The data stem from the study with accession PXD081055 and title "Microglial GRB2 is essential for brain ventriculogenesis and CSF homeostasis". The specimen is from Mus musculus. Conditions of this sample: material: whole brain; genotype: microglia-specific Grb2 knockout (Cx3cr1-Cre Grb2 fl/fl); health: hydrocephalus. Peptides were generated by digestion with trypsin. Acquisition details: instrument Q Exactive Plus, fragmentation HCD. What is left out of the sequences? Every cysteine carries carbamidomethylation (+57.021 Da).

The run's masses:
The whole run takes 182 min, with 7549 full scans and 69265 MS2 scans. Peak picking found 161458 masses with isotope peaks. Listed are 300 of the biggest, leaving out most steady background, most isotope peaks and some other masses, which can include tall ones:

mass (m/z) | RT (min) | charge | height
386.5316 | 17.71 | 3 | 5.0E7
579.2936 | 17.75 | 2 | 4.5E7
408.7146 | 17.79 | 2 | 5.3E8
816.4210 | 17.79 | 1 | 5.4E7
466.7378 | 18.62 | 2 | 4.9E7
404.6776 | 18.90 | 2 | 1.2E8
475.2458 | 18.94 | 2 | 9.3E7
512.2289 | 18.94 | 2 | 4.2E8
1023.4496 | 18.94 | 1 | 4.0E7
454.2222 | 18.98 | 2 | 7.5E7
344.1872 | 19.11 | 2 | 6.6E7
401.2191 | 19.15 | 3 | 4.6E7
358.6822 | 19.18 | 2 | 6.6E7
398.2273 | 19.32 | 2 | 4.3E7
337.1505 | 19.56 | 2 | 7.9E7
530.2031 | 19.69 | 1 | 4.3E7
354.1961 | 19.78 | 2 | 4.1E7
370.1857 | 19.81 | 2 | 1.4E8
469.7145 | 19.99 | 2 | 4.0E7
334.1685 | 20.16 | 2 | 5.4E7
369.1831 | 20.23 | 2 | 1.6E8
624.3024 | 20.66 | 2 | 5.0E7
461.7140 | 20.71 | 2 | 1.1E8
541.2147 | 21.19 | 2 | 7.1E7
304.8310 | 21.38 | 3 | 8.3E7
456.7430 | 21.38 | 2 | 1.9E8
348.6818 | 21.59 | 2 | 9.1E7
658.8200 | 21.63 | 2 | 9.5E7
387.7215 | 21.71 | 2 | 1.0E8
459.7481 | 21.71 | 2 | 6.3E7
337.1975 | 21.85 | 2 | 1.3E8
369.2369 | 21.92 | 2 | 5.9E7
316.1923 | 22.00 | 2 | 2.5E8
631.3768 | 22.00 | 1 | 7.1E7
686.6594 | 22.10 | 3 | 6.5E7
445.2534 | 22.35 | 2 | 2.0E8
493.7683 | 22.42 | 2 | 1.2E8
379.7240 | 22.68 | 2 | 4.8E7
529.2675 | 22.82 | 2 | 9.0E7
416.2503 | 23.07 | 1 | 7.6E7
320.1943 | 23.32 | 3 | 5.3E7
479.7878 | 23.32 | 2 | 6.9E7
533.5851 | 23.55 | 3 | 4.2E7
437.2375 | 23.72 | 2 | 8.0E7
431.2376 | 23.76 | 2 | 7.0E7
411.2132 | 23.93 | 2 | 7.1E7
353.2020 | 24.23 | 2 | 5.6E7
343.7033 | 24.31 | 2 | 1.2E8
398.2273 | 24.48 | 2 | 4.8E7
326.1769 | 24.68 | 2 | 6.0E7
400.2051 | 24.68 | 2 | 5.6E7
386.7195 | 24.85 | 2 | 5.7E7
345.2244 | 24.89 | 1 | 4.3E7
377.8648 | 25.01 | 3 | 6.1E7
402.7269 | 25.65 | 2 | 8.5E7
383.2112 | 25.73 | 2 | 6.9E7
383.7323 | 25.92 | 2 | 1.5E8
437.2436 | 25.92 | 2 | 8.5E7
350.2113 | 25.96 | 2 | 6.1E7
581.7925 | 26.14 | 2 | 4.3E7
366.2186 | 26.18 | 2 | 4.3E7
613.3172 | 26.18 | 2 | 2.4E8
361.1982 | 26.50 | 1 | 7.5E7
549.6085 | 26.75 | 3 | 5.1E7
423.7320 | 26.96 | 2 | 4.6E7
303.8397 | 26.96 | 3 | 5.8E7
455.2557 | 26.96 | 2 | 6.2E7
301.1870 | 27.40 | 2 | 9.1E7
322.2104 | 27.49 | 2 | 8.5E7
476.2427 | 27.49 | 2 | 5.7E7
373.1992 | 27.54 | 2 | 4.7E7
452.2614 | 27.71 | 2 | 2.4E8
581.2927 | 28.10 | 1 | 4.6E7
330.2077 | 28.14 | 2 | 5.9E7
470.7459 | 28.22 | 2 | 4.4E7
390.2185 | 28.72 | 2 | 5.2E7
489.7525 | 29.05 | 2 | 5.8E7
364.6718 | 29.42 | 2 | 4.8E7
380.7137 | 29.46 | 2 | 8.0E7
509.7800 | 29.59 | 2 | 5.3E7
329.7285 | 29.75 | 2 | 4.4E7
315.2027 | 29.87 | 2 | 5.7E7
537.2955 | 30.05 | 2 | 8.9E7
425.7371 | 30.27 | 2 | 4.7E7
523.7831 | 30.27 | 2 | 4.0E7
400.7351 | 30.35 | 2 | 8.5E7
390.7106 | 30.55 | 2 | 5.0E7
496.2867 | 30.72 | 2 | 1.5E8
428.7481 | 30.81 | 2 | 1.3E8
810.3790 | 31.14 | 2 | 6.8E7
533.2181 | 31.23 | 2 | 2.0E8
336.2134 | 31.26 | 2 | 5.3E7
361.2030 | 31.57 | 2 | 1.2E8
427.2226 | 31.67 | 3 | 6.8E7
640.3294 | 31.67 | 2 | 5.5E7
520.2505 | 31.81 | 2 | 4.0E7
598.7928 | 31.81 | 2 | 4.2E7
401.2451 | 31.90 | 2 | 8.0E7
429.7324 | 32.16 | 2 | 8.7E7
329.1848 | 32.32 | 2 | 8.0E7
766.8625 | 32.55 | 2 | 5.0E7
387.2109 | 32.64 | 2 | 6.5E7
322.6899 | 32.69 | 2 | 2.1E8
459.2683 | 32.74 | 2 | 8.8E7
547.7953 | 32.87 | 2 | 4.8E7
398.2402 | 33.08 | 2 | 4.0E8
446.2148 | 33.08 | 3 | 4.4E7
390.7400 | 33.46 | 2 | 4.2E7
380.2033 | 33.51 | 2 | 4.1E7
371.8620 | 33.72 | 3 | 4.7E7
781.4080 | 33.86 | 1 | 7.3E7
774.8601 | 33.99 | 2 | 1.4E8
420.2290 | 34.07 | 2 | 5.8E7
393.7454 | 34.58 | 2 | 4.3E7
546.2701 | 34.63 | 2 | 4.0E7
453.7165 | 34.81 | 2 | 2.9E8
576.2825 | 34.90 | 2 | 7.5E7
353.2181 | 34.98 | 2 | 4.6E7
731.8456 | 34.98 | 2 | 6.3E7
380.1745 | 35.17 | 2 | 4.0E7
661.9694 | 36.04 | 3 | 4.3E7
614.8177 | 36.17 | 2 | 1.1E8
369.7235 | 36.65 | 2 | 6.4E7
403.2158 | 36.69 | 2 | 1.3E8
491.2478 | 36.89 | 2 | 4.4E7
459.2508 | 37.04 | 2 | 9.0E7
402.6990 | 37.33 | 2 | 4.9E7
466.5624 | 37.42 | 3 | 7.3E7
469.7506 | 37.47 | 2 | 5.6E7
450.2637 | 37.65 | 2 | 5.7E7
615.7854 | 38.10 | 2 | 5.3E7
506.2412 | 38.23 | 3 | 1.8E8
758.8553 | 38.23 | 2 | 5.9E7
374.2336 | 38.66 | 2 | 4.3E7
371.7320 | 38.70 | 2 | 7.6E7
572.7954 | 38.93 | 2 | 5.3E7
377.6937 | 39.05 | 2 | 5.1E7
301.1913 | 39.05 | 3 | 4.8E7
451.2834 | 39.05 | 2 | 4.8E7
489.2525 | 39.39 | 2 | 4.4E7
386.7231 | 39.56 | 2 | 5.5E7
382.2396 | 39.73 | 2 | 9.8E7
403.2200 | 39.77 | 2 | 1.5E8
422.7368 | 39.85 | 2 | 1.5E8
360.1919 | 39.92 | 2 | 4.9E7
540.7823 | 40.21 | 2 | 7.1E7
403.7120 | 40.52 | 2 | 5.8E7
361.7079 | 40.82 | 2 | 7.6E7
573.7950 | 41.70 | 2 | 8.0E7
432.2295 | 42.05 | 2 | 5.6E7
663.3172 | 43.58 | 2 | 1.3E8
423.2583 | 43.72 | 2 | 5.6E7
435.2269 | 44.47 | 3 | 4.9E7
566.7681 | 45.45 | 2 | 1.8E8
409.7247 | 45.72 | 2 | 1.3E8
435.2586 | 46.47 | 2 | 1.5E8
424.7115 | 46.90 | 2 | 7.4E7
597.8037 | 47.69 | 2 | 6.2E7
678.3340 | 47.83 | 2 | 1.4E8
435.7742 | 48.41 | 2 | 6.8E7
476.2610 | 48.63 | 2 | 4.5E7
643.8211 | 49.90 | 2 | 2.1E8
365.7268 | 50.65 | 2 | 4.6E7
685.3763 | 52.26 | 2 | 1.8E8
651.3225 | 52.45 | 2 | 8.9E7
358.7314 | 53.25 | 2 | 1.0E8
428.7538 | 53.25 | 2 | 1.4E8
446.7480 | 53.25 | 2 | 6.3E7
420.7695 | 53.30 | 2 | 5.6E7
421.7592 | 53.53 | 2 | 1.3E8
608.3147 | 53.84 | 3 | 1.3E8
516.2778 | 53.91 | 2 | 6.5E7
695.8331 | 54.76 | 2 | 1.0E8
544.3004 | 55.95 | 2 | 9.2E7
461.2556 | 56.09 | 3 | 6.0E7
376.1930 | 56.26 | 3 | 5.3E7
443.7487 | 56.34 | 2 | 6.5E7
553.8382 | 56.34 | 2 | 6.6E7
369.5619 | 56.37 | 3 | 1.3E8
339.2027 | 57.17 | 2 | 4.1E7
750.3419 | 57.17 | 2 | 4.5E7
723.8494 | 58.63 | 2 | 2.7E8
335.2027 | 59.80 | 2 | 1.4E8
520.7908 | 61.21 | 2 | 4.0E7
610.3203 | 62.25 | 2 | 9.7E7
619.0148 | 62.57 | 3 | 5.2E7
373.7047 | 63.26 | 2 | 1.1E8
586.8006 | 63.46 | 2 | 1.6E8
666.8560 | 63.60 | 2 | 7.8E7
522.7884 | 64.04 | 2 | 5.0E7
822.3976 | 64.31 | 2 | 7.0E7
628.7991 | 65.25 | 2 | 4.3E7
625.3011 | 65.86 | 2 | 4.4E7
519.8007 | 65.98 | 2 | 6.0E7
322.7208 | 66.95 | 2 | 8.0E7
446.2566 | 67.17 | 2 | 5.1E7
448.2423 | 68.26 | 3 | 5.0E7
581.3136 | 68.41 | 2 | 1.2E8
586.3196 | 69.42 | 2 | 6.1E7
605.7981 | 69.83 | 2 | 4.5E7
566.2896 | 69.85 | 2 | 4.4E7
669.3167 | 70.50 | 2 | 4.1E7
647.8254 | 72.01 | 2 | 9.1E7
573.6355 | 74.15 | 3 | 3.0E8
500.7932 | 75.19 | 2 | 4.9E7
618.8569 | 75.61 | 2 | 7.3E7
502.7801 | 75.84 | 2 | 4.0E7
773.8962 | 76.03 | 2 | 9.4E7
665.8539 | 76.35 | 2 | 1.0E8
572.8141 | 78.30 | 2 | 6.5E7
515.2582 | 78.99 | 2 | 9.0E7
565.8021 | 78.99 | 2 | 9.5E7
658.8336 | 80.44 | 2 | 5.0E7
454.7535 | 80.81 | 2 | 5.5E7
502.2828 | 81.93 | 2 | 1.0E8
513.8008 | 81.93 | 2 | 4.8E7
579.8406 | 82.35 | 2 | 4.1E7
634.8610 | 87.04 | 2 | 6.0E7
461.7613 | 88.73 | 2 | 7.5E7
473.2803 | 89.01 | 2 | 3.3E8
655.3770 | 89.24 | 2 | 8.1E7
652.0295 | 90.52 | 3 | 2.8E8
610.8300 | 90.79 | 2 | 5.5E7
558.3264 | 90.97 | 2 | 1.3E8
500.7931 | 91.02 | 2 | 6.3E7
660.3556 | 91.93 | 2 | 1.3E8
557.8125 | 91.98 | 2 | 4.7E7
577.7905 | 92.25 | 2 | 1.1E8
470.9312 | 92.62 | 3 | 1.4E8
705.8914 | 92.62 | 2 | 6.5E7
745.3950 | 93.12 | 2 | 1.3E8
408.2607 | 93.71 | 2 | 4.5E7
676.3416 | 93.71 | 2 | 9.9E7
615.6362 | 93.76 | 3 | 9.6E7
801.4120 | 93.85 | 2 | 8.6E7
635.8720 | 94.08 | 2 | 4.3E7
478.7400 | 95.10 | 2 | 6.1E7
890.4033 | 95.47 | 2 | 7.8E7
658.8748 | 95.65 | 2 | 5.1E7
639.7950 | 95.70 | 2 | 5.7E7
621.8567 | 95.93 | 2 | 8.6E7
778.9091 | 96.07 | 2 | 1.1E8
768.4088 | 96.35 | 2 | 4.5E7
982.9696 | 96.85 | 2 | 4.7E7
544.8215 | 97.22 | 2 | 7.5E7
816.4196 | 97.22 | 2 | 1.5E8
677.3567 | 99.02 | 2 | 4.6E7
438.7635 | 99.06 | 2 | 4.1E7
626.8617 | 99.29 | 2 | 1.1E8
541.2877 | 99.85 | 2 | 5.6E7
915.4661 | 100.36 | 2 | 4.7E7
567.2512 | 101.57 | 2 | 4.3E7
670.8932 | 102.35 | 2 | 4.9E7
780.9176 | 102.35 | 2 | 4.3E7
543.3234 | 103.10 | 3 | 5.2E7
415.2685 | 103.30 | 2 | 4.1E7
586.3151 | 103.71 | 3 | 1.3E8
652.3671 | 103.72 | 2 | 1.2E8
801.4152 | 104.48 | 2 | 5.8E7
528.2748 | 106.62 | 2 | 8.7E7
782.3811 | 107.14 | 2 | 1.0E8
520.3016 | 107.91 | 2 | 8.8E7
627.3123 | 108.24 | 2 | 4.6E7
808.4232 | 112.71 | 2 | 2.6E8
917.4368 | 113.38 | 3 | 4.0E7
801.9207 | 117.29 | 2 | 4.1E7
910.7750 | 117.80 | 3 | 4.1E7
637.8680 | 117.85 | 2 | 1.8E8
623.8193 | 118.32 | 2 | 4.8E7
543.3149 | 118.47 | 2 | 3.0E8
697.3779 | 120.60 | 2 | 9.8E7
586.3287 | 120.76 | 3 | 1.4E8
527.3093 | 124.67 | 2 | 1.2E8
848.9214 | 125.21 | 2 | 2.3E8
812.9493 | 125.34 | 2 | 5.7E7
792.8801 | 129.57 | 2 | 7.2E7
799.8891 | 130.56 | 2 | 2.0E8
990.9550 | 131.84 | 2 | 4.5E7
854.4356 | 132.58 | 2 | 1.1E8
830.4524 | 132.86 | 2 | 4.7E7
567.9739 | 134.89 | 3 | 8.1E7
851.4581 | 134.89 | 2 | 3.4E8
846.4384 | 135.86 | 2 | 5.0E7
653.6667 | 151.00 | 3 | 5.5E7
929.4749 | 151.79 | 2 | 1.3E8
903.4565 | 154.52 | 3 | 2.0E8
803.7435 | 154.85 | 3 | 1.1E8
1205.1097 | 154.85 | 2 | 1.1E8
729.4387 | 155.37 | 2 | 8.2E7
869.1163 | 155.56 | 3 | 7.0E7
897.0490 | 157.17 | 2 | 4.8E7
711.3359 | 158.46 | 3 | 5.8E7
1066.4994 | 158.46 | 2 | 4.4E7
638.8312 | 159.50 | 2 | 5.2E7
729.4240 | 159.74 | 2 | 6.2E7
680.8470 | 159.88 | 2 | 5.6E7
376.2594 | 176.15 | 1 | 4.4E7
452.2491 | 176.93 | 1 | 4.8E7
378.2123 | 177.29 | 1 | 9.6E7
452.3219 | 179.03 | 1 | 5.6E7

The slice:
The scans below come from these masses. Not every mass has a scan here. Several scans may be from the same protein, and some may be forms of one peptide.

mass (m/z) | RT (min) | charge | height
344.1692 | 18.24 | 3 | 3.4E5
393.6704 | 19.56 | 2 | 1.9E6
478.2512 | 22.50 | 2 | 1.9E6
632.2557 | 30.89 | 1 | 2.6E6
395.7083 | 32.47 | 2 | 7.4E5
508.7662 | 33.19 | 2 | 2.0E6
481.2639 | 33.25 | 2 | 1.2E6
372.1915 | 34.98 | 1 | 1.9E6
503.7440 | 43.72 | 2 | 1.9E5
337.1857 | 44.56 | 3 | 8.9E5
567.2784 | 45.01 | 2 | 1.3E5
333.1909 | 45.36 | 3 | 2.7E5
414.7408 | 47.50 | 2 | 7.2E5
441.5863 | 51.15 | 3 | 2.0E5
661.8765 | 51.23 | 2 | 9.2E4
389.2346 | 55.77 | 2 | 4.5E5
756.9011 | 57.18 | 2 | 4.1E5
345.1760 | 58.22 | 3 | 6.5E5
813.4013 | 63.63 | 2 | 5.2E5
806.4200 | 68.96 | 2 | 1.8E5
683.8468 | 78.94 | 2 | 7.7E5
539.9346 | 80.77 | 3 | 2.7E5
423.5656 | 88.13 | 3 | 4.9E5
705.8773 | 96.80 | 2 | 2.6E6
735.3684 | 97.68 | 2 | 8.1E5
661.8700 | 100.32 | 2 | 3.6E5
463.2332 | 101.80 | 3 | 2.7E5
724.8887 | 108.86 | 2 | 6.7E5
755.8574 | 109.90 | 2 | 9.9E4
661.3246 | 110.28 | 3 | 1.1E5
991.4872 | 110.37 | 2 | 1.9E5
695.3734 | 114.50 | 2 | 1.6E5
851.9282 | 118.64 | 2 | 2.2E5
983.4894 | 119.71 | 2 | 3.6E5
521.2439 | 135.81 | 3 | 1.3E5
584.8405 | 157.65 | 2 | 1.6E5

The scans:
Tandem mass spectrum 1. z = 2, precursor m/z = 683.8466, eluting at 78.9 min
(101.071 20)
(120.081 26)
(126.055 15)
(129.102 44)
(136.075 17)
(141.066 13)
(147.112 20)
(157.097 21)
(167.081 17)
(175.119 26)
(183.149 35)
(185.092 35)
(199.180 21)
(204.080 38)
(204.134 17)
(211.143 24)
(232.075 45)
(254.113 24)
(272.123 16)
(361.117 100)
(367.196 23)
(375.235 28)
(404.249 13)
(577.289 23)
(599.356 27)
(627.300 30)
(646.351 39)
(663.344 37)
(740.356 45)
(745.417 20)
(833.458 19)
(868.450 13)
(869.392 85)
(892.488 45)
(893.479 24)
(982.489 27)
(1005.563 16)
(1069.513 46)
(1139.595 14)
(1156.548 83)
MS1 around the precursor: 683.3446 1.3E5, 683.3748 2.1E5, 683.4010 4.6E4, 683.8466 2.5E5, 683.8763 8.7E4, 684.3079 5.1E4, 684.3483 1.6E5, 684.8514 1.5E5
Annotation: 175.119 y1, 375.235 y3, 577.289 y5, 740.356 y6, 869.392 y7, 982.489 y8, 1069.513 y9, 1156.548 y10, 627.300 y11^2, 211.143 b2, 367.196 b4-H2O, 183.149 a2, 254.113 int. PSS-H2O, 272.123 int. PSS, 136.075 immonium Y
Peptide call: LPSSIEYSDLSR - firm

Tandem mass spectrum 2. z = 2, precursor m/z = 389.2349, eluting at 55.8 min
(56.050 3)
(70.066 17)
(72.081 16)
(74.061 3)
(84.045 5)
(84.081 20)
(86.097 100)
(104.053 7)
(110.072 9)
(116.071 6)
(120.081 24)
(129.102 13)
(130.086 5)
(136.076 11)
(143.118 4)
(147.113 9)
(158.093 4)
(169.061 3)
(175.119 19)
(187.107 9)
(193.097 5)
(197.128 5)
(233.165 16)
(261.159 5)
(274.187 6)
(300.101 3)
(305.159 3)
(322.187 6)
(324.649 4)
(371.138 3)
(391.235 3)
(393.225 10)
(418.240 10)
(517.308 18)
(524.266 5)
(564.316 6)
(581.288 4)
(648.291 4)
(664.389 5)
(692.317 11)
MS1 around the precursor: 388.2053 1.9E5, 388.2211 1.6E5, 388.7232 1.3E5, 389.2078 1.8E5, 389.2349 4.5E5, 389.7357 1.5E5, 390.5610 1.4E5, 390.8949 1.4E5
Annotation: 175.119 y1, 274.187 y2, 418.240 y4, 517.308 y5, 261.159 b2, 158.093 y1-NH3, 233.165 a2, 187.107 int. VS, 72.081 immonium V, 86.097 immonium L/I, 120.081 immonium F
Peptide call: LFVSGVR - firm

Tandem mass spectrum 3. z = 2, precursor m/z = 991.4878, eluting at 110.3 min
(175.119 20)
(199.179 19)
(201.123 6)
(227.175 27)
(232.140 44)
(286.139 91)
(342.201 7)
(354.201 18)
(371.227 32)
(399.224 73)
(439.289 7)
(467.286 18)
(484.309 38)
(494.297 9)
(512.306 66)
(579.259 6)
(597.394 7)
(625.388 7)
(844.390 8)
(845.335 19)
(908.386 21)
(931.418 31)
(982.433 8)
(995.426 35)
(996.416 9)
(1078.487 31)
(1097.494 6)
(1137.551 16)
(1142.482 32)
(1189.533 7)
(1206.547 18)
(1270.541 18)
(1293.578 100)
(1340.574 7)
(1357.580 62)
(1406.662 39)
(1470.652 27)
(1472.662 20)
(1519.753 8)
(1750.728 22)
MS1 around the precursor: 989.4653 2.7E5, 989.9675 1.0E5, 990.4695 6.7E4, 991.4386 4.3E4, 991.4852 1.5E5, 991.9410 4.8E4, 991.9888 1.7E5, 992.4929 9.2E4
Annotation: 175.119 y1, 579.259 y4, 908.386 y8, 995.426 y9, 1142.482 y10, 1270.541 y11, 1357.580 y12, 1470.652 y13, 286.139 b3, 399.224 b4, 512.306 b5, 625.388 b6, 844.390 y8-CH4SO, 931.418 y9-CH4SO, 1078.487 y10-CH4SO, 1206.547 y11-CH4SO, 1293.578 y12-CH4SO, 1340.574 y12-NH3, 1406.662 y13-CH4SO, 1519.753 y14-CH4SO, 494.297 b5-H2O, 371.227 a4, 484.309 a5, 597.394 a6, 199.179 int. LL-CO, 201.123 int. IS, 227.175 int. LL, 342.201 int. DLL
Peptide call: LGDLLISQFSGSNAEQM(+15.99)R - firm

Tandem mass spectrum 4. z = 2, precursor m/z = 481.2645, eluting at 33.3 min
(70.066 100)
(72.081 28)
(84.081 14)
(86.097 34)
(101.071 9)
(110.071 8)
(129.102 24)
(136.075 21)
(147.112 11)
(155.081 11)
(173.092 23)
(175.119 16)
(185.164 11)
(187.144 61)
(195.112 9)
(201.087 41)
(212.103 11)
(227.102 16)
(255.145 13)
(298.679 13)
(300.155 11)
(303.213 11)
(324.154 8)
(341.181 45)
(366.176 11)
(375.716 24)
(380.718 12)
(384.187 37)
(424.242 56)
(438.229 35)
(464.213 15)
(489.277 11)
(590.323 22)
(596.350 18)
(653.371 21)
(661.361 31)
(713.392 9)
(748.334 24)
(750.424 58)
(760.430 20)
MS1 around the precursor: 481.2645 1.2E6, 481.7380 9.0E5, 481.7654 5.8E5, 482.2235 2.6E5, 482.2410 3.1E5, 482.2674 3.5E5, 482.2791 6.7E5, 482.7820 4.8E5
Annotation: 175.119 y1, 596.350 y5, 298.679 y5^2, 653.371 y6, 750.424 y7, 375.716 y7^2, 424.242 y8^2, 212.103 b3, 366.176 b5, 70.066 immonium P, 86.097 immonium L/I
Peptide call: GGPPGPPINR - firm

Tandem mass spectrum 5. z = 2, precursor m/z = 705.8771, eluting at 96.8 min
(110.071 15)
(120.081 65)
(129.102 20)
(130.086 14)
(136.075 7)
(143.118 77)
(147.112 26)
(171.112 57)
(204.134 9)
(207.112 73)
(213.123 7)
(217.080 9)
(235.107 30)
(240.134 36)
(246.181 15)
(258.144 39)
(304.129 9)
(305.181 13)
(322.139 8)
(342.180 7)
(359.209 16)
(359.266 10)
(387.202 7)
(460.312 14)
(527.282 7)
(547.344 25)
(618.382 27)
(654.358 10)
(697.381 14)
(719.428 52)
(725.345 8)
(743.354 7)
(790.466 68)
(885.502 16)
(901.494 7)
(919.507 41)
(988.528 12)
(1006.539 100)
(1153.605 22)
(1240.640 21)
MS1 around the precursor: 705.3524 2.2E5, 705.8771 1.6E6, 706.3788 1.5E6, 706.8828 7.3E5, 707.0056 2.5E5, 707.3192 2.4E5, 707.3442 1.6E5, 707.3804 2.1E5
Annotation: 147.112 y1, 246.181 y2, 359.266 y3, 460.312 y4, 547.344 y5, 618.382 y6, 719.428 y7, 790.466 y8, 919.507 y9, 1006.539 y10, 1153.605 y11, 1240.640 y12, 171.112 b2, 258.144 b3, 129.102 y1-H2O, 130.086 y1-NH3, 901.494 y9-H2O, 988.528 y10-H2O, 240.134 b3-H2O, 387.202 b4-H2O, 143.118 a2, 207.112 int. SF-CO, 217.080 int. SE, 235.107 int. SF, 304.129 int. SFS-H2O, 322.139 int. SFS, 120.081 immonium F
Peptide call: GLSFSEATASTLVK - firm

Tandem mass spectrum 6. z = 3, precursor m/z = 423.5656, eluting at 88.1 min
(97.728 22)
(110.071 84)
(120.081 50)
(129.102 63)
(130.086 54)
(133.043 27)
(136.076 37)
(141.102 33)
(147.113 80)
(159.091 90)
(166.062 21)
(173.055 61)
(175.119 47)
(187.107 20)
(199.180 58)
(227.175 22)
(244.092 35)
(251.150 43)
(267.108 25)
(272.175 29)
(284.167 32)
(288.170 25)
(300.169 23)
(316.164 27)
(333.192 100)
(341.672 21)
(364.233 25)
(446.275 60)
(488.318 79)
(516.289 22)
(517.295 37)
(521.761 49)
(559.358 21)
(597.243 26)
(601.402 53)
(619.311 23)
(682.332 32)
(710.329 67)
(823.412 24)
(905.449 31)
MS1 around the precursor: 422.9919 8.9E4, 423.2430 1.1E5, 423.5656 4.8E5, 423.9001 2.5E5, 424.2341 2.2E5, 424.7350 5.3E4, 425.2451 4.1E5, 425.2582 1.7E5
Annotation: 147.113 y1, 333.192 y2, 446.275 y3, 559.358 y4, 905.449 y7, 521.761 y8^2, 227.175 b2, 364.233 b3, 710.329 b6, 823.412 b7, 129.102 y1-H2O, 130.086 y1-NH3, 316.164 y2-NH3, 199.180 a2, 682.332 a6, 251.150 int. IH, 267.108 int. HE, 272.175 int. LW-CO, 300.169 int. LW, 110.071 immonium H, 133.043 immonium C(cam), 159.091 immonium W
Peptide call: LIHEGCLLWK - firm

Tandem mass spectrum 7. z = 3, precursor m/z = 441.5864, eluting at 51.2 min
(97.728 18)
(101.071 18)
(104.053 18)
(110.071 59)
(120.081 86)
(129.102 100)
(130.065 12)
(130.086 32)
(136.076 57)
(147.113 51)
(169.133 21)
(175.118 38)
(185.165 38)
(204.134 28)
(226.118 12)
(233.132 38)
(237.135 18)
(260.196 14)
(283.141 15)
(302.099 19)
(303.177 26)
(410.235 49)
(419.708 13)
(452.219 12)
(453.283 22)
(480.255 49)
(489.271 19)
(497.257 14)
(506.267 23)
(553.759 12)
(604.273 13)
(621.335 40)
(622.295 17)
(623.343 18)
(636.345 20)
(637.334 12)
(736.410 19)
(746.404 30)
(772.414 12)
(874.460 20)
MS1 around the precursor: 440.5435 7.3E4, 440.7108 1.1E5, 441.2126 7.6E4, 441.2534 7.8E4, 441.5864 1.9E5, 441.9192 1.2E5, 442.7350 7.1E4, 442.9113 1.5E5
Annotation: 147.113 y1, 204.134 y2, 874.460 y9, 506.267 y10^2, 736.410 b7, 129.102 y1-H2O, 130.086 y1-NH3, 497.257 y10-H2O^2, 185.165 a2, 101.071 immonium Q, 110.071 immonium H
Peptide call: VLVHTDAAQALGK - good

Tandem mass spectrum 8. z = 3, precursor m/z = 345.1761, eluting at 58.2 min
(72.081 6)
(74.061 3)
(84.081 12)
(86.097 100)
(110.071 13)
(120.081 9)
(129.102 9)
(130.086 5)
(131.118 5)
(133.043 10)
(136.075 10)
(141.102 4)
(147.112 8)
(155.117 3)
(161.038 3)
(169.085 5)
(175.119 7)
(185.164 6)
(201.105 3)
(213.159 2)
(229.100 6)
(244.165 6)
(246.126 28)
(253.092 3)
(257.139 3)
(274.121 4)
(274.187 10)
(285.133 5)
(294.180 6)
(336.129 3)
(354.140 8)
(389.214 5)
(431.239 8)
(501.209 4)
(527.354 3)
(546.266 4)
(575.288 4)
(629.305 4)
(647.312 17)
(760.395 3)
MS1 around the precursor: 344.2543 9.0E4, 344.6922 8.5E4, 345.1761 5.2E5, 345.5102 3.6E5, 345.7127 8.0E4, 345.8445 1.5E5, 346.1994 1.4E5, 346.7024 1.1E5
Annotation: 147.112 y1, 74.061 y1^2, 294.180 y2, 431.239 y3, 546.266 y4, 647.312 y5, 760.395 y6, 274.121 b2, 129.102 y1-H2O, 130.086 y1-NH3, 629.305 y5-H2O, 246.126 a2, 253.092 int. DH, 257.139 int. HF-CO, 285.133 int. HF, 336.129 int. TDH-H2O, 354.140 int. TDH, 501.209 int. TDHF, 84.081 immonium K-NH3, 86.097 immonium L/I, 110.071 immonium H, 120.081 immonium F, 133.043 immonium C(cam)
Peptide call: ICLTDHFK - firm

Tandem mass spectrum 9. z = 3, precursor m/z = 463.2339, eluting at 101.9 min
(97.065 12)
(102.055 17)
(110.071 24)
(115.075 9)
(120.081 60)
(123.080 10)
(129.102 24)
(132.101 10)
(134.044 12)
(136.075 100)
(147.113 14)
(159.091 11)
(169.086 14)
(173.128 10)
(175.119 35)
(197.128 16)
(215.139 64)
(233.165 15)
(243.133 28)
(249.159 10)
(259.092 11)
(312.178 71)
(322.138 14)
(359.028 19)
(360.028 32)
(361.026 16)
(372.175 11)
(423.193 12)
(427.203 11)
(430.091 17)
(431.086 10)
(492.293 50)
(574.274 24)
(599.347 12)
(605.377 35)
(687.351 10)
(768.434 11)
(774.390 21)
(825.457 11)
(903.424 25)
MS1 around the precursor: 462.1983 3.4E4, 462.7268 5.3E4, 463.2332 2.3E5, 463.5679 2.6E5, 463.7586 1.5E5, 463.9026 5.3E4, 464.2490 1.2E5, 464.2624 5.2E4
Annotation: 175.119 y1, 312.178 y2, 427.203 y3, 574.274 y4, 687.351 y5, 774.390 y6, 903.424 y7, 243.133 b2, 372.175 b3, 215.139 a2, 259.092 int. EE, 102.055 immonium E, 110.071 immonium H, 120.081 immonium F
Peptide call: LEEIESLFDHR - firm
Probably co-isolated: TGYLGFLR (2+, m/z 463.76): 322.138 b3, 492.293 y4, 605.377 y5, 768.434 y6, 825.457 y7

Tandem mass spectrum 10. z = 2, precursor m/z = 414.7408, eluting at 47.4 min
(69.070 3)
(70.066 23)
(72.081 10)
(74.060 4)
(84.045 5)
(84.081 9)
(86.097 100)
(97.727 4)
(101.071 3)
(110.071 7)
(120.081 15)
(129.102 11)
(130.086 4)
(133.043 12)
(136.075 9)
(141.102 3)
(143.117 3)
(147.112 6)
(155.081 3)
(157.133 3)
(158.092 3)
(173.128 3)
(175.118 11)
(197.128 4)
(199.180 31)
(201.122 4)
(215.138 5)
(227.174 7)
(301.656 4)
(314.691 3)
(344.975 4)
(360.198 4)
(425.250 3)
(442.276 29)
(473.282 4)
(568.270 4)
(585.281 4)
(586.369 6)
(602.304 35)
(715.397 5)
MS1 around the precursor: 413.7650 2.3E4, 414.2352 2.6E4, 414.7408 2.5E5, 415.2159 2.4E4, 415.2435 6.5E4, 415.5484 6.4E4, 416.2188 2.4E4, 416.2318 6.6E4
Annotation: 175.118 y1, 442.276 y4, 602.304 y5, 301.656 y5^2, 227.174 b2, 158.092 y1-NH3, 425.250 y4-NH3, 585.281 y5-NH3, 199.180 a2, 155.081 int. PG, 70.066 immonium P, 86.097 immonium L/I, 133.043 immonium C(cam)
Peptide call: IICPGLR - firm

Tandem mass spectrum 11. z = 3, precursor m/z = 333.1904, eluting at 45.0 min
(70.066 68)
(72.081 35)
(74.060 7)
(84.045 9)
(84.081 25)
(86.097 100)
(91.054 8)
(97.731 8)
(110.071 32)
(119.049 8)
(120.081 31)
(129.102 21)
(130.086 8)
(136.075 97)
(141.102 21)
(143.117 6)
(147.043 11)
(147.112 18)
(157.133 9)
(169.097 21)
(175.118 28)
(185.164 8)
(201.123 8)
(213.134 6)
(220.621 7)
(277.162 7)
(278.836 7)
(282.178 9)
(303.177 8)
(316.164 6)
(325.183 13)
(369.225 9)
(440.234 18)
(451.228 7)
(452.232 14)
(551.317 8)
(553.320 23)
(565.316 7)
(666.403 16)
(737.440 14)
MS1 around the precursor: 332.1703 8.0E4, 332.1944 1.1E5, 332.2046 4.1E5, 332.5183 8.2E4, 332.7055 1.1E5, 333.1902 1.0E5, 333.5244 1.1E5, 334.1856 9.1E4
Annotation: 175.118 y1, 303.177 y2, 440.234 y3, 220.621 y3^2, 553.320 y4, 277.162 y4^2, 666.403 y5, 737.440 y6, 369.225 y6^2, 278.836 y7^3, 141.102 int. PA-CO, 169.097 int. PA, 282.178 int. PAL, 70.066 immonium P, 84.045 immonium Q-NH3, 86.097 immonium L/I, 110.071 immonium H, 136.075 immonium Y
Peptide call: YPALLHQR - firm

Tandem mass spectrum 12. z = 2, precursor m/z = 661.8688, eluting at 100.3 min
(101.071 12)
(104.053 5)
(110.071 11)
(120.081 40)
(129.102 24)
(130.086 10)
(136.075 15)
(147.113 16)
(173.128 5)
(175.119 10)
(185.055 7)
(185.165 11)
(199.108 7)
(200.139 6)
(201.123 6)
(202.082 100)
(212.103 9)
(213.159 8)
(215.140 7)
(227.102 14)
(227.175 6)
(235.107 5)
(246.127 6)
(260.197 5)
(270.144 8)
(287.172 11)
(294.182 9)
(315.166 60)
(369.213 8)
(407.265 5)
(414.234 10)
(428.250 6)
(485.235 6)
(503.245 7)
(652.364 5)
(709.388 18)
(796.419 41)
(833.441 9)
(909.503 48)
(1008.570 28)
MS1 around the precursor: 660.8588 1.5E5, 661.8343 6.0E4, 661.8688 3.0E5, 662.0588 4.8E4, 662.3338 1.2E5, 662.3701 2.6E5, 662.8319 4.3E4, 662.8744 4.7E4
Annotation: 147.113 y1, 294.182 y2, 407.265 y3, 652.364 y6, 709.388 y7, 796.419 y8, 909.503 y9, 1008.570 y10, 202.082 b2, 315.166 b3, 414.234 b4, 129.102 y1-H2O, 130.086 y1-NH3, 185.055 b2-NH3, 287.172 a3, 173.128 int. LS-CO, 185.165 int. IV-CO, 201.123 int. LS, 213.159 int. IV, 215.140 int. TL, 120.081 immonium F
Peptide call: SNIVLSGGSTLFK - firm

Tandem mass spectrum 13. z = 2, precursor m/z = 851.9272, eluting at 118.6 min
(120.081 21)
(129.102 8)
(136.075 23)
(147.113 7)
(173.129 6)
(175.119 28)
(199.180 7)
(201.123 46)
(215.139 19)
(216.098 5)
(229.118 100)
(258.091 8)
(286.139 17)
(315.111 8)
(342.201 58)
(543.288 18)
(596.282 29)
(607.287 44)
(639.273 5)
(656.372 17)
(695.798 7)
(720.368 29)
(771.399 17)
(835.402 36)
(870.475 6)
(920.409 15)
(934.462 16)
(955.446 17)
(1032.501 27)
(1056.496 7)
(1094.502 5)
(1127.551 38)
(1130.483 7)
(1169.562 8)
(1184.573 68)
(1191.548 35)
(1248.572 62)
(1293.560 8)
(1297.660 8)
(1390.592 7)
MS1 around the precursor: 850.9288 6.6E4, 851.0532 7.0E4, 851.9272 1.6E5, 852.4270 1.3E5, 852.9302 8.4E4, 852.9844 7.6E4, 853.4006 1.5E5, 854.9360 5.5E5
Annotation: 175.119 y1, 607.287 y5, 720.368 y6, 835.402 y7, 934.462 y8, 1094.502 y9, 1191.548 y10, 596.282 y10^2, 1248.572 y11, 229.118 b2, 342.201 b3, 543.288 y5-CH4SO, 656.372 y6-CH4SO, 771.399 y7-CH4SO, 1127.551 y10-CH4SO, 1184.573 y11-CH4SO, 1297.660 y12-CH4SO, 201.123 a2, 258.091 int. PC, 315.111 int. GPC
Peptide call: DLLLGPCVDLPM(+15.99)TSR - firm

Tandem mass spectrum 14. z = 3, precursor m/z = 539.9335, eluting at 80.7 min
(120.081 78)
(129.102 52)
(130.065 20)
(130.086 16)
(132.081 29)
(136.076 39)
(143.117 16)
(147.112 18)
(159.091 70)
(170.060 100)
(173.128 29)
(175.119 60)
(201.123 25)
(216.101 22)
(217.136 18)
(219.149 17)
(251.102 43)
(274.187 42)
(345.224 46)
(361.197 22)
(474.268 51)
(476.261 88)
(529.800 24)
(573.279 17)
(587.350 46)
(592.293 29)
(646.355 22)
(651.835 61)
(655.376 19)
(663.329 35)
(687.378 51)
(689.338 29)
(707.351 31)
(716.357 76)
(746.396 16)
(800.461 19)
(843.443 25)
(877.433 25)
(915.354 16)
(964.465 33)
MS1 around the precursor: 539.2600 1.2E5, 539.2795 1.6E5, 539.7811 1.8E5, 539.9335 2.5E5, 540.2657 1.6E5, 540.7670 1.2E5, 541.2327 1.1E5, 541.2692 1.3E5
Annotation: 175.119 y1, 345.224 y3, 474.268 y4, 587.350 y5, 529.800 y9^2, 651.835 y11^2, 716.357 y12^2, 707.351 y12-H2O^2, 915.354 b7-NH3, 159.091 immonium W
Peptide call: WEEDRDTVIEGLR - firm

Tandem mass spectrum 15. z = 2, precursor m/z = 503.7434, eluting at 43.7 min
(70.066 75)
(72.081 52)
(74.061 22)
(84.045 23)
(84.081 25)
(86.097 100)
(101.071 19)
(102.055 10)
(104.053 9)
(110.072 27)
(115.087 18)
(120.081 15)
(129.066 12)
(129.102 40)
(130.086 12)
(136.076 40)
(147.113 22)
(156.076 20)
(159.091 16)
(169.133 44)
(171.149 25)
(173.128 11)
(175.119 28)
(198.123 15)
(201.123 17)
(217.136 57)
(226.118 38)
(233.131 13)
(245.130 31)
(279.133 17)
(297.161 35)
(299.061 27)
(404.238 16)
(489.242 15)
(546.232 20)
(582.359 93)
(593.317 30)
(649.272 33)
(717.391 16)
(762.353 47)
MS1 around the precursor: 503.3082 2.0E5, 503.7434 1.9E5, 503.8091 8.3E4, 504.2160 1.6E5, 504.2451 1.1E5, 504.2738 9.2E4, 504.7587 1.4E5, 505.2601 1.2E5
Annotation: 175.119 y1, 489.242 y4, 649.272 y5, 762.353 y6, 245.130 b2, 217.136 a2, 84.045 immonium E-H2O, 86.097 immonium L/I, 102.055 immonium E, 104.053 immonium M
Peptide call: LMLCAENR - firm

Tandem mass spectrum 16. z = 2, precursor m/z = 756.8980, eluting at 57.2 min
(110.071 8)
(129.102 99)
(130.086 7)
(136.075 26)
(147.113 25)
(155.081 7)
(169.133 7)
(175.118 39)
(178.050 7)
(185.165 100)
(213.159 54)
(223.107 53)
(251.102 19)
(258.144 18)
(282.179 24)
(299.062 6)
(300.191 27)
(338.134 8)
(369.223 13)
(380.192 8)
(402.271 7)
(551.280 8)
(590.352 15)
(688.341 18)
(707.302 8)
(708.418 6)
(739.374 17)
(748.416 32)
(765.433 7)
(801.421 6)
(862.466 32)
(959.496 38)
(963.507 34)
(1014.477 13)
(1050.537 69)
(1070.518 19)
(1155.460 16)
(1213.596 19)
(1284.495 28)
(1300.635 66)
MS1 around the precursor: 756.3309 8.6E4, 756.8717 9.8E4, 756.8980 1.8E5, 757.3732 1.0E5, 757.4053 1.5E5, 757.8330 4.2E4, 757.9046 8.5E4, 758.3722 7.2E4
Annotation: 147.113 y1, 402.271 y4, 590.352 y6, 748.416 y8, 862.466 y9, 963.507 y10, 1050.537 y11, 1213.596 y12, 1300.635 y13, 213.159 b2, 300.191 b3, 129.102 y1-H2O, 130.086 y1-NH3, 282.179 b3-H2O, 185.165 a2, 223.107 int. SY-CO, 251.102 int. SY, 338.134 int. SYS, 136.075 immonium Y
Peptide call: LVSYSTNGTTSALAK - firm

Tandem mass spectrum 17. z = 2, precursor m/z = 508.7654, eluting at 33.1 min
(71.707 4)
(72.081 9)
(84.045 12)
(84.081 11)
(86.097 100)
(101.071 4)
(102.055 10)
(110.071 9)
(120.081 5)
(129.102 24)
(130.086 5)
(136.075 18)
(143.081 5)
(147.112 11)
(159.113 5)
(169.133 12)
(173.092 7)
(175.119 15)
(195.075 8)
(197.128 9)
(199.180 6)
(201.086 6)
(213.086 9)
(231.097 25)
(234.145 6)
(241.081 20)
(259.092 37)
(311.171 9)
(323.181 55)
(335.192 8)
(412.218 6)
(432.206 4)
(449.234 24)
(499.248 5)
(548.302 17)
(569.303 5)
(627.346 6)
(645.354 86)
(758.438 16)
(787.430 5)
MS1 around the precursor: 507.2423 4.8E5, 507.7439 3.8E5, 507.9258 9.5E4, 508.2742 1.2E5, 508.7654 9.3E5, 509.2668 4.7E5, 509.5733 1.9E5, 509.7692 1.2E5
Annotation: 147.112 y1, 234.145 y2, 335.192 y3, 449.234 y4, 548.302 y5, 645.354 y6, 323.181 y6^2, 758.438 y7, 259.092 b2, 129.102 y1-H2O, 130.086 y1-NH3, 432.206 y4-NH3, 627.346 y6-H2O, 241.081 b2-H2O, 102.055 a1, 231.097 a2, 169.133 int. PV-CO, 197.128 int. PV, 311.171 int. PVN, 412.218 int. PVNT, 499.248 int. PVNTS, 72.081 immonium V, 84.045 immonium E-H2O, 84.081 immonium K-NH3, 86.097 immonium L/I
Peptide call: EELPVNTSK - firm

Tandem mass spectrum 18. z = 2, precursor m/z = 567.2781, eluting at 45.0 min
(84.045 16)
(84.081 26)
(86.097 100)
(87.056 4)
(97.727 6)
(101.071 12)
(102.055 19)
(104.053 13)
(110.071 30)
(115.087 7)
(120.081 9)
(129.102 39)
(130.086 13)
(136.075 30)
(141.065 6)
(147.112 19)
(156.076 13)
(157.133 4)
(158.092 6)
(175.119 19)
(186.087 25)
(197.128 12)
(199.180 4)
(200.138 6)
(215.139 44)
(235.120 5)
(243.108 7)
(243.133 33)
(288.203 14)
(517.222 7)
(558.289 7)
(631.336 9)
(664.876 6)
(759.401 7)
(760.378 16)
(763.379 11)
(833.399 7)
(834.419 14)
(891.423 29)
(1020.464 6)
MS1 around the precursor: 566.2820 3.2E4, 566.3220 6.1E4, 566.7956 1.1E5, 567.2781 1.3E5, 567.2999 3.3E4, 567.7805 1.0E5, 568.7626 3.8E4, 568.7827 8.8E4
Annotation: 147.112 y1, 631.336 y5, 760.378 y6, 891.423 y7, 1020.464 y8, 243.133 b2, 129.102 y1-H2O, 130.086 y1-NH3, 215.139 a2, 243.108 int. NQ, 84.045 immonium E-H2O, 84.081 immonium K-NH3, 86.097 immonium L/I, 87.056 immonium N, 101.071 immonium Q, 102.055 immonium E, 104.053 immonium M
Peptide call: LEMEENQLK - firm

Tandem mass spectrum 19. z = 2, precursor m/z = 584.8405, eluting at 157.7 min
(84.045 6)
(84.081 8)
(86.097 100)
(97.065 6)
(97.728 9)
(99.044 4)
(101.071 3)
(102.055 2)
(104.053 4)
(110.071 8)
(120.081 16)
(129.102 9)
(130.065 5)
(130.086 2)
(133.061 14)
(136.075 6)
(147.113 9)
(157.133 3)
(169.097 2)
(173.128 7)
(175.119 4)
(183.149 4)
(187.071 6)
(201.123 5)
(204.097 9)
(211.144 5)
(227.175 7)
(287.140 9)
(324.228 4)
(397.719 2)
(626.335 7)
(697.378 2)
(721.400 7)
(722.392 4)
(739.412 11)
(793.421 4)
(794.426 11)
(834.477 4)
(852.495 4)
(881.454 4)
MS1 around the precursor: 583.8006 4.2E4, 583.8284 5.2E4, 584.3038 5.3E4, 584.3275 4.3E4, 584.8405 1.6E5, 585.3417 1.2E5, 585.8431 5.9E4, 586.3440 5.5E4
Annotation: 133.061 y1, 204.097 y2, 739.412 b6, 852.495 b7, 187.071 y2-NH3, 721.400 b6-H2O, 722.392 b6-NH3, 101.071 a1, 183.149 int. PL-CO, 211.144 int. PL, 227.175 int. LI, 324.228 int. PLI, 84.045 immonium Q-NH3, 86.097 immonium L/I
Peptide call: QWTPLIILAN - firm

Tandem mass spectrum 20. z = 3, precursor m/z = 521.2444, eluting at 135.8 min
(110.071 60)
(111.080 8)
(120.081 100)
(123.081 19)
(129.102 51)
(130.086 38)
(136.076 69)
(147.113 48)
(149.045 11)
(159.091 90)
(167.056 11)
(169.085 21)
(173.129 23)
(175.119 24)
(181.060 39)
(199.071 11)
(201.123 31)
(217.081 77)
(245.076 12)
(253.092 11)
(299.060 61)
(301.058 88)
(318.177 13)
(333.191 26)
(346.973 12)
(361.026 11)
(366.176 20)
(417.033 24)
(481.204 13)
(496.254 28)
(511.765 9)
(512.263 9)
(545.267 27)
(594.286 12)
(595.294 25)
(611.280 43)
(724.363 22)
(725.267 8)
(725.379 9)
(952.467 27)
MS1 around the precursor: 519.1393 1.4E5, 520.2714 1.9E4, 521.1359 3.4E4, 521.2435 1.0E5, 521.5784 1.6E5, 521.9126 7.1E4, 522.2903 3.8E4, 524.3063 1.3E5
Annotation: 147.113 y1, 333.191 y2, 496.254 y3, 611.280 y4, 724.363 y5, 952.467 y7, 545.267 y8^2, 245.076 b2, 725.267 b6, 129.102 y1-H2O, 130.086 y1-NH3, 217.081 a2, 253.092 int. HD, 366.176 int. DLH, 481.204 int. DLHD, 110.071 immonium H, 136.076 immonium Y, 159.091 immonium W
Peptide call: DEDLHDILDYWK - firm

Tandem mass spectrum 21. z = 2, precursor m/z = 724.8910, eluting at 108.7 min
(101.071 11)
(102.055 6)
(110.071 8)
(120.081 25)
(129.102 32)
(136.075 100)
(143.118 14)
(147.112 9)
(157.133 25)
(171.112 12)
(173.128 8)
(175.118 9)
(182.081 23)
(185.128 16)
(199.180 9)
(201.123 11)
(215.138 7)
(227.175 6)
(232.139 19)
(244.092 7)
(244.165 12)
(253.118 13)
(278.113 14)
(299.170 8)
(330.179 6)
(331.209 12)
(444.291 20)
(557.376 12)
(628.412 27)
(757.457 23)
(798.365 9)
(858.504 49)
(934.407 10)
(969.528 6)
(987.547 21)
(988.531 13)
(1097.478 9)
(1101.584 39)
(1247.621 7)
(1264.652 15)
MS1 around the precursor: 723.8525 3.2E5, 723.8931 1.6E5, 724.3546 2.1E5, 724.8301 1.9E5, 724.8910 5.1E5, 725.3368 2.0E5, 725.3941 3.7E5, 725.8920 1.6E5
Annotation: 175.118 y1, 232.139 y2, 331.209 y3, 444.291 y4, 557.376 y5, 628.412 y6, 757.457 y7, 858.504 y8, 987.547 y9, 1101.584 y10, 1264.652 y11, 185.128 b2, 969.528 y9-H2O, 1247.621 y11-NH3, 330.179 b3-H2O, 157.133 a2, 199.180 int. LL-CO, 227.175 int. LL, 244.092 int. NE, 278.113 int. YN, 102.055 immonium E, 136.075 immonium Y
Peptide call: ALYNETEALLVGR - firm

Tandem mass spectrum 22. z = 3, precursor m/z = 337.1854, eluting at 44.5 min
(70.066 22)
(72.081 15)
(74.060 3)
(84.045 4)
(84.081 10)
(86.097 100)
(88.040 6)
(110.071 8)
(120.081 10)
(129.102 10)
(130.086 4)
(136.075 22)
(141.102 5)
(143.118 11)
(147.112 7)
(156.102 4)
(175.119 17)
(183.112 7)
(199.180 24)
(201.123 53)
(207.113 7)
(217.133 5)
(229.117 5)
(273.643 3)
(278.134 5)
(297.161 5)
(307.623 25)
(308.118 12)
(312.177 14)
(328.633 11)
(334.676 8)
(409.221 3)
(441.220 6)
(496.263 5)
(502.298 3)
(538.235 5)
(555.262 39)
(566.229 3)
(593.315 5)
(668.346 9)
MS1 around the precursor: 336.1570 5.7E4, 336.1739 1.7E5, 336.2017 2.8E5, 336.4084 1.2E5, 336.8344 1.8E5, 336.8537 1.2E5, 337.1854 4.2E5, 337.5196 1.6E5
Annotation: 175.119 y1, 312.177 y2, 441.220 y3, 555.262 y4, 278.134 y4^2, 668.346 y5, 334.676 y5^2, 229.117 b2, 538.235 y4-NH3, 88.040 a1, 201.123 a2, 84.045 immonium E-H2O, 86.097 immonium L/I, 110.071 immonium H
Peptide call: DLLINEHR - tentative; VEILNEHR - tentative
Different peptides fit this precursor.

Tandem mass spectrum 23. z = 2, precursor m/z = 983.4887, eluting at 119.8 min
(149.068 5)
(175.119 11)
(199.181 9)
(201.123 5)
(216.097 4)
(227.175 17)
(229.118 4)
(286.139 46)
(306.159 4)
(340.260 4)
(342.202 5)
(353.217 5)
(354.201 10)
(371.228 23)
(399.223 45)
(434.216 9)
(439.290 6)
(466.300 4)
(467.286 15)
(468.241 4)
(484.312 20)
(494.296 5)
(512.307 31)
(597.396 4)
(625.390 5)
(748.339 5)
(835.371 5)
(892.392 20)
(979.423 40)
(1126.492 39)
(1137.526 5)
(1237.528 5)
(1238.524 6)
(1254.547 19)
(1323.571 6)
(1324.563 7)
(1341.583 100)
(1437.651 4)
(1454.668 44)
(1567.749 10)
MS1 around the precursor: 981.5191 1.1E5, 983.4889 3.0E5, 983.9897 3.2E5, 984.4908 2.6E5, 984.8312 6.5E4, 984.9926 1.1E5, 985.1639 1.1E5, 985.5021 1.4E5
Against scan 3, this peptide measures about 16.00 Da lighter. Recurring here: that scan's b3, b4, b5, b6 and y1. Moved by the same mass: that scan's y8 to 892.392, y9 to 979.423, y10 to 1126.492, y11 to 1254.547, y12 to 1341.583.
Annotation: 175.119 y1, 306.159 y2, 434.216 y3, 748.339 y6, 835.371 y7, 892.392 y8, 979.423 y9, 1126.492 y10, 1254.547 y11, 1341.583 y12, 1454.668 y13, 1567.749 y14, 286.139 b3, 399.223 b4, 512.307 b5, 625.390 b6, 1237.528 y11-NH3, 1323.571 y12-H2O, 1324.563 y12-NH3, 1437.651 y13-NH3, 494.296 b5-H2O, 371.228 a4, 484.312 a5, 597.396 a6, 199.181 int. LL-CO, 201.123 int. IS, 216.097 int. SQ, 227.175 int. LL, 229.118 int. DL, 340.260 int. LLI, 342.202 int. DLL, 1238.524 y11-NH3 iso1
Peptide call: LGDLLISQFSGSNAEQMR - firm

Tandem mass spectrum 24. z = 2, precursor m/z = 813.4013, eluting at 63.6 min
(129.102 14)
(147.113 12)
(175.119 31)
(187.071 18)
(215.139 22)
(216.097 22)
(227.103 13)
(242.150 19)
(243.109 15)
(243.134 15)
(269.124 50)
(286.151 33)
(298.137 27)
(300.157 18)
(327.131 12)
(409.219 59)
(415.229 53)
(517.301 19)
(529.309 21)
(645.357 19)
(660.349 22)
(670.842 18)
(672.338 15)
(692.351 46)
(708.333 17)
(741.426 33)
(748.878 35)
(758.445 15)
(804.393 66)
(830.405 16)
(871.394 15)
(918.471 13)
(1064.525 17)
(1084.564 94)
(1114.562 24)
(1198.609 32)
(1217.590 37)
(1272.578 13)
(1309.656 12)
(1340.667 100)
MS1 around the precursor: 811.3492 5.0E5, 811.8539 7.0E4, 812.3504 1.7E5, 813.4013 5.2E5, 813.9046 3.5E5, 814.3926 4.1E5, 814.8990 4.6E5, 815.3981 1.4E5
Annotation: 175.119 y1, 409.219 y3, 708.333 y6, 871.394 y7, 1340.667 y12, 748.878 y13^2, 286.151 b2, 918.471 b8, 1217.590 b11, 269.124 b2-NH3, 804.393 prec-H2O^2
Peptide call: ERPTSAIYPSDSFR - good
Probably co-isolated: DAIQNPNDIQLQEK (2+, m/z 813.41): 147.113 y1, 187.071 b2, 300.157 b3, 517.301 y4, 645.357 y5, 758.445 y6, 1084.564 y9, 1198.609 y10

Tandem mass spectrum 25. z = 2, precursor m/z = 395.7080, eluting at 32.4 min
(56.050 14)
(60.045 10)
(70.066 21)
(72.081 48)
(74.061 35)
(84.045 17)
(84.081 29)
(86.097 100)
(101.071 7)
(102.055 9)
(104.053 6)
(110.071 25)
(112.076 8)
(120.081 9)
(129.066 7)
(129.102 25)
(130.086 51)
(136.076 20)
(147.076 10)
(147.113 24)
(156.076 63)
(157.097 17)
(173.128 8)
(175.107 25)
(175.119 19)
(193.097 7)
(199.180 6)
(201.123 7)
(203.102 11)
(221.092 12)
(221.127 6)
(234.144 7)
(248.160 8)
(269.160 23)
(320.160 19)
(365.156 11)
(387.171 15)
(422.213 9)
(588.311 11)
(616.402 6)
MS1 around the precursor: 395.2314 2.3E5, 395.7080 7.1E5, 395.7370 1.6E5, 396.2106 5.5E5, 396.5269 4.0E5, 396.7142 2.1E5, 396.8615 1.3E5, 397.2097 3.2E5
Annotation: 156.076 y1, 269.160 y2, 588.311 y5, 203.102 b2, 74.061 a1, 175.107 a2, 193.097 int. GY-CO, 221.092 int. GY, 320.160 int. GYV, 72.081 immonium V, 86.097 immonium L/I, 110.071 immonium H, 136.076 immonium Y
Peptide call: TTGYVIH - fair

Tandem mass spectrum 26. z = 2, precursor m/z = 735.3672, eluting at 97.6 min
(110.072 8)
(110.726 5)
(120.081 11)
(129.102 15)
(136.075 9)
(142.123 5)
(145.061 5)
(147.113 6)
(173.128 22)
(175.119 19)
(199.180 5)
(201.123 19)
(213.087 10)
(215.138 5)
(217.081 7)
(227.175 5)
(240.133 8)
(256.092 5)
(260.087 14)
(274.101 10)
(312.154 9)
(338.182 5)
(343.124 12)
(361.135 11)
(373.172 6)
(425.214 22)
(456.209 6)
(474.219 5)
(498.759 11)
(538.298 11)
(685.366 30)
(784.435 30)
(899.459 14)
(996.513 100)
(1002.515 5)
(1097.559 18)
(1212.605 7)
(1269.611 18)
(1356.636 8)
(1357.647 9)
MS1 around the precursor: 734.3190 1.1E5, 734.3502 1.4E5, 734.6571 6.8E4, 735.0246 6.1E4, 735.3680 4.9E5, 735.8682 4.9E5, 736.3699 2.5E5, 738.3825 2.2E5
Annotation: 175.119 y1, 338.182 y2, 425.214 y3, 538.298 y4, 685.366 y5, 784.435 y6, 899.459 y7, 996.513 y8, 498.759 y8^2, 1097.559 y9, 1269.611 y11, 1356.636 y12, 201.123 b2, 373.172 b4, 474.219 b5, 240.133 b3-H2O, 456.209 b5-H2O, 173.128 a2, 145.061 int. SG, 213.087 int. PD, 217.081 int. DT, 256.092 int. GDT-H2O, 260.087 int. SGD, 274.101 int. GDT, 312.154 int. PDV, 361.135 int. SGDT, 120.081 immonium F, 136.075 immonium Y, 1357.647 y12 iso1
Peptide call: LSGDTPDVFISYR - firm

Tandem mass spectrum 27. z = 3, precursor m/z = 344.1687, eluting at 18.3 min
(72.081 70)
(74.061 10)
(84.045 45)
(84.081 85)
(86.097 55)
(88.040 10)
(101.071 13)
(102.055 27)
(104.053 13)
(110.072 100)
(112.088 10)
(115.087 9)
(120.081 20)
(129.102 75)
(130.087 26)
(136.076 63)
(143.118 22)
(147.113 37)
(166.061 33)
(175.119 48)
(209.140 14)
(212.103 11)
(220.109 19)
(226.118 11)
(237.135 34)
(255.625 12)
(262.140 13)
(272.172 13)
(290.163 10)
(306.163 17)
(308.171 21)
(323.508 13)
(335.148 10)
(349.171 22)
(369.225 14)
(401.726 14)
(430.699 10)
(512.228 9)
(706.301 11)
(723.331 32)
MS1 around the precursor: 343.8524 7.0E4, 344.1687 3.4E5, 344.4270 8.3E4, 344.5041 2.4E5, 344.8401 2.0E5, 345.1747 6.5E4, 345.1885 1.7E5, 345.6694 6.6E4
Annotation: 147.113 y1, 74.061 y1^2, 262.140 y2, 349.171 y3, 723.331 y6, 430.699 y7^2, 308.171 b3, 129.102 y1-H2O, 130.087 y1-NH3, 706.301 y6-NH3, 290.163 b3-H2O, 143.118 a2, 209.140 int. VH-CO, 212.103 int. PN, 237.135 int. VH, 512.228 int. HPNY, 72.081 immonium V, 84.081 immonium K-NH3, 88.040 immonium D, 110.072 immonium H, 136.076 immonium Y
Peptide call: AVHPNYSDK - firm

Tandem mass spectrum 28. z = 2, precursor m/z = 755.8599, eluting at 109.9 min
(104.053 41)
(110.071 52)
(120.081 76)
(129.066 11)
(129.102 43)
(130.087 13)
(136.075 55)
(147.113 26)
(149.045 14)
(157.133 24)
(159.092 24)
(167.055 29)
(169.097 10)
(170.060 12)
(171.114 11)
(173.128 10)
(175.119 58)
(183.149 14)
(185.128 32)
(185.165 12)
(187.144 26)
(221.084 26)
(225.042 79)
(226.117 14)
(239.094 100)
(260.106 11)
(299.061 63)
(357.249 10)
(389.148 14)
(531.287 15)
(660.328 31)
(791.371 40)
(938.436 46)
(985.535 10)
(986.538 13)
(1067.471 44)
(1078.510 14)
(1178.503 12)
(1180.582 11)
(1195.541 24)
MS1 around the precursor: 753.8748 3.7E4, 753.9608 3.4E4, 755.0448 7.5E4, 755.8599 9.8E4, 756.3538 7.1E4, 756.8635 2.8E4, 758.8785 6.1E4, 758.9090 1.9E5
Annotation: 175.119 y1, 531.287 y4, 660.328 y5, 791.371 y6, 938.436 y7, 1067.471 y8, 1195.541 y9, 185.128 b2, 1178.503 y9-NH3, 157.133 a2, 389.148 int. MQE, 104.053 immonium M, 120.081 immonium F
Peptide call: LAMQEFMEINER - good

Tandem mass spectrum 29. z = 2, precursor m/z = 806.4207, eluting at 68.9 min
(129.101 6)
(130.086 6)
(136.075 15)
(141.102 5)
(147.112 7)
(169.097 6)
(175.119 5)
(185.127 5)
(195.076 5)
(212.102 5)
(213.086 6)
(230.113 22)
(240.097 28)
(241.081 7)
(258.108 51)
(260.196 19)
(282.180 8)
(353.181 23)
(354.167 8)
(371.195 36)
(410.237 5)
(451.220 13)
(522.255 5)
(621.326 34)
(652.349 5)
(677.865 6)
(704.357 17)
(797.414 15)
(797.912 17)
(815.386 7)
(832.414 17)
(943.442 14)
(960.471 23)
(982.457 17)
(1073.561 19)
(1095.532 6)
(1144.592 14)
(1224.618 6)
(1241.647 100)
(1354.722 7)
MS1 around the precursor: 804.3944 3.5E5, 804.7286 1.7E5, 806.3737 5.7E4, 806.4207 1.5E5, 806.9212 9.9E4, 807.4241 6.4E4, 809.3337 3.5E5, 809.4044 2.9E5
Annotation: 147.112 y1, 260.196 y2, 704.357 y6, 832.414 y7, 960.471 y8, 1073.561 y9, 1144.592 y10, 1241.647 y11, 621.326 y11^2, 1354.722 y12, 677.865 y12^2, 258.108 b2, 371.195 b3, 129.101 y1-H2O, 130.086 y1-NH3, 815.386 y7-NH3, 943.442 y8-NH3, 1224.618 y11-NH3, 240.097 b2-H2O, 241.081 b2-NH3, 353.181 b3-H2O, 354.167 b3-NH3, 451.220 b4-NH3, 522.255 b5-NH3, 230.113 a2, 797.414 prec-H2O^2, 797.912 prec-NH3^2, 141.102 int. PA-CO, 169.097 int. PA, 185.127 int. AL, 282.180 int. LPA, 410.237 int. PALQ
Peptide call: QELPALQQNQSDLK - firm

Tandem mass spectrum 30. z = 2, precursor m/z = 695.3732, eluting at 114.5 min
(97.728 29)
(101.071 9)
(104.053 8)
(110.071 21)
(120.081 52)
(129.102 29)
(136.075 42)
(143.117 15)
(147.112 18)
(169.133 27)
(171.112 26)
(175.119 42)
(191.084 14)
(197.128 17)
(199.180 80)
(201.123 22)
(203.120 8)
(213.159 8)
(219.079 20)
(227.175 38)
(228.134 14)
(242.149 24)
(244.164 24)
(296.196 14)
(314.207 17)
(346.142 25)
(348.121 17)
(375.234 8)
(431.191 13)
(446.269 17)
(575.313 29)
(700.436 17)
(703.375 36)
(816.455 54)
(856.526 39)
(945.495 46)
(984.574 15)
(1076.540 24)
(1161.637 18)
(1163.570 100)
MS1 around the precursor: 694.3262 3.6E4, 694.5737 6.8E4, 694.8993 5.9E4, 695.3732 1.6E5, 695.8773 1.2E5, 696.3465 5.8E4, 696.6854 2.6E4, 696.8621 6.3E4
Annotation: 175.119 y1, 375.234 y3, 446.269 y4, 575.313 y5, 703.375 y6, 816.455 y7, 945.495 y8, 1076.540 y9, 1163.570 y10, 227.175 b2, 314.207 b3, 296.196 b3-H2O, 199.180 a2, 191.084 int. SM-CO, 201.123 int. LS, 219.079 int. SM, 242.149 int. LQ, 348.121 int. SME, 101.071 immonium Q, 104.053 immonium M
Peptide call: LLSMELQEALSR - firm

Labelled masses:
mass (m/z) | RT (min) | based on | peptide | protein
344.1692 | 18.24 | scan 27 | AVHPNYSDK | Dnpep
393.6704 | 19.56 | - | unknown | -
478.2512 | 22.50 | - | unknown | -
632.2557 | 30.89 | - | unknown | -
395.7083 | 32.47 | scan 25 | TTGYVIH (uncertain) | Hsd17b12, if the peptide is right
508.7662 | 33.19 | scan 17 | EELPVNTSK | Mtdh
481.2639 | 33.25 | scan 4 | GGPPGPPINR | Eif4g1
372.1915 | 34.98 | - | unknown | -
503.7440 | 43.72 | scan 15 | LMLCAENR | Dgkh
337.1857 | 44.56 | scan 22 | DLLINEHR (uncertain) | Nt5dc3, if the peptide is right
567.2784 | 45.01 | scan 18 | LEMEENQLK | Jakmip1
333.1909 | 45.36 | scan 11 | YPALLHQR | Gdpd1
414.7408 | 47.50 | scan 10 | IICPGLR | Dgkh
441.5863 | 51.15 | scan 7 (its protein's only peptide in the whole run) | VLVHTDAAQALGK | Scly (rests on one peptide)
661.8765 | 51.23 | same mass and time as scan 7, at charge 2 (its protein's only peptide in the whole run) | VLVHTDAAQALGK | Scly (rests on one peptide)
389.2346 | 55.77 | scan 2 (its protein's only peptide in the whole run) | LFVSGVR | Acap3 (rests on one peptide)
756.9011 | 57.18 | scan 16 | LVSYSTNGTTSALAK | Sarm1
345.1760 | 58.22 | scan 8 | ICLTDHFK | Ufc1
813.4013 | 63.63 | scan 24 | ERPTSAIYPSDSFR | Arhgef2
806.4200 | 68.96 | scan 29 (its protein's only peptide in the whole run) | QELPALQQNQSDLK | Macf1 (rests on one peptide)
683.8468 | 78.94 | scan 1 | LPSSIEYSDLSR | Ube3c
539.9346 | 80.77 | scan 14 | WEEDRDTVIEGLR | Agpat3
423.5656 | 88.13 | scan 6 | LIHEGCLLWK | Arhgef2
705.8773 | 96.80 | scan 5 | GLSFSEATASTLVK | Add3
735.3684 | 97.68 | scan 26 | LSGDTPDVFISYR | Sarm1
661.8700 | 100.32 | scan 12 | SNIVLSGGSTLFK | Actr1a (or a close relative)
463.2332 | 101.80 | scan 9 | LEEIESLFDHR | Slc2a13
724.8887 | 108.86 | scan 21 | ALYNETEALLVGR | Dgkh
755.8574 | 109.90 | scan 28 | LAMQEFMEINER | Cdc42bpa
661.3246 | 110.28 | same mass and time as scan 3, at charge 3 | LGDLLISQFSGSNAEQM(+15.99)R | Arhgef2
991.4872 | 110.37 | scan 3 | LGDLLISQFSGSNAEQM(+15.99)R | Arhgef2
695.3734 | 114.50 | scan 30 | LLSMELQEALSR | Cnpy4
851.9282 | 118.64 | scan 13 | DLLLGPCVDLPM(+15.99)TSR | Arhgef2
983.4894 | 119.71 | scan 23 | LGDLLISQFSGSNAEQMR | Arhgef2
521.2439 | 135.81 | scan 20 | DEDLHDILDYWK | Elfn2 (or a close relative)
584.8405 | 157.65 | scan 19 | QWTPLIILAN | Dgke

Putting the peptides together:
- Scans 3, 6, 13, 23 and 24: 4 peptides of Rho guanine nucleotide exchange factor 2 (Arhgef2, Q60875). These scans cover residues 118-131, 319-336, 474-483 and 668-682 of its 985 residues.
- Scans 10, 15 and 21: 3 peptides of Diacylglycerol kinase eta (Dgkh, D3YXJ0). These scans cover residues 133-140, 711-717 and 1048-1060 of its 1211 residues.
- Scans 16 and 26: 2 peptides of NAD(+) hydrolase SARM1 (Sarm1, Q6PDS3). These scans cover residues 377-391 and 557-569 of its 724 residues.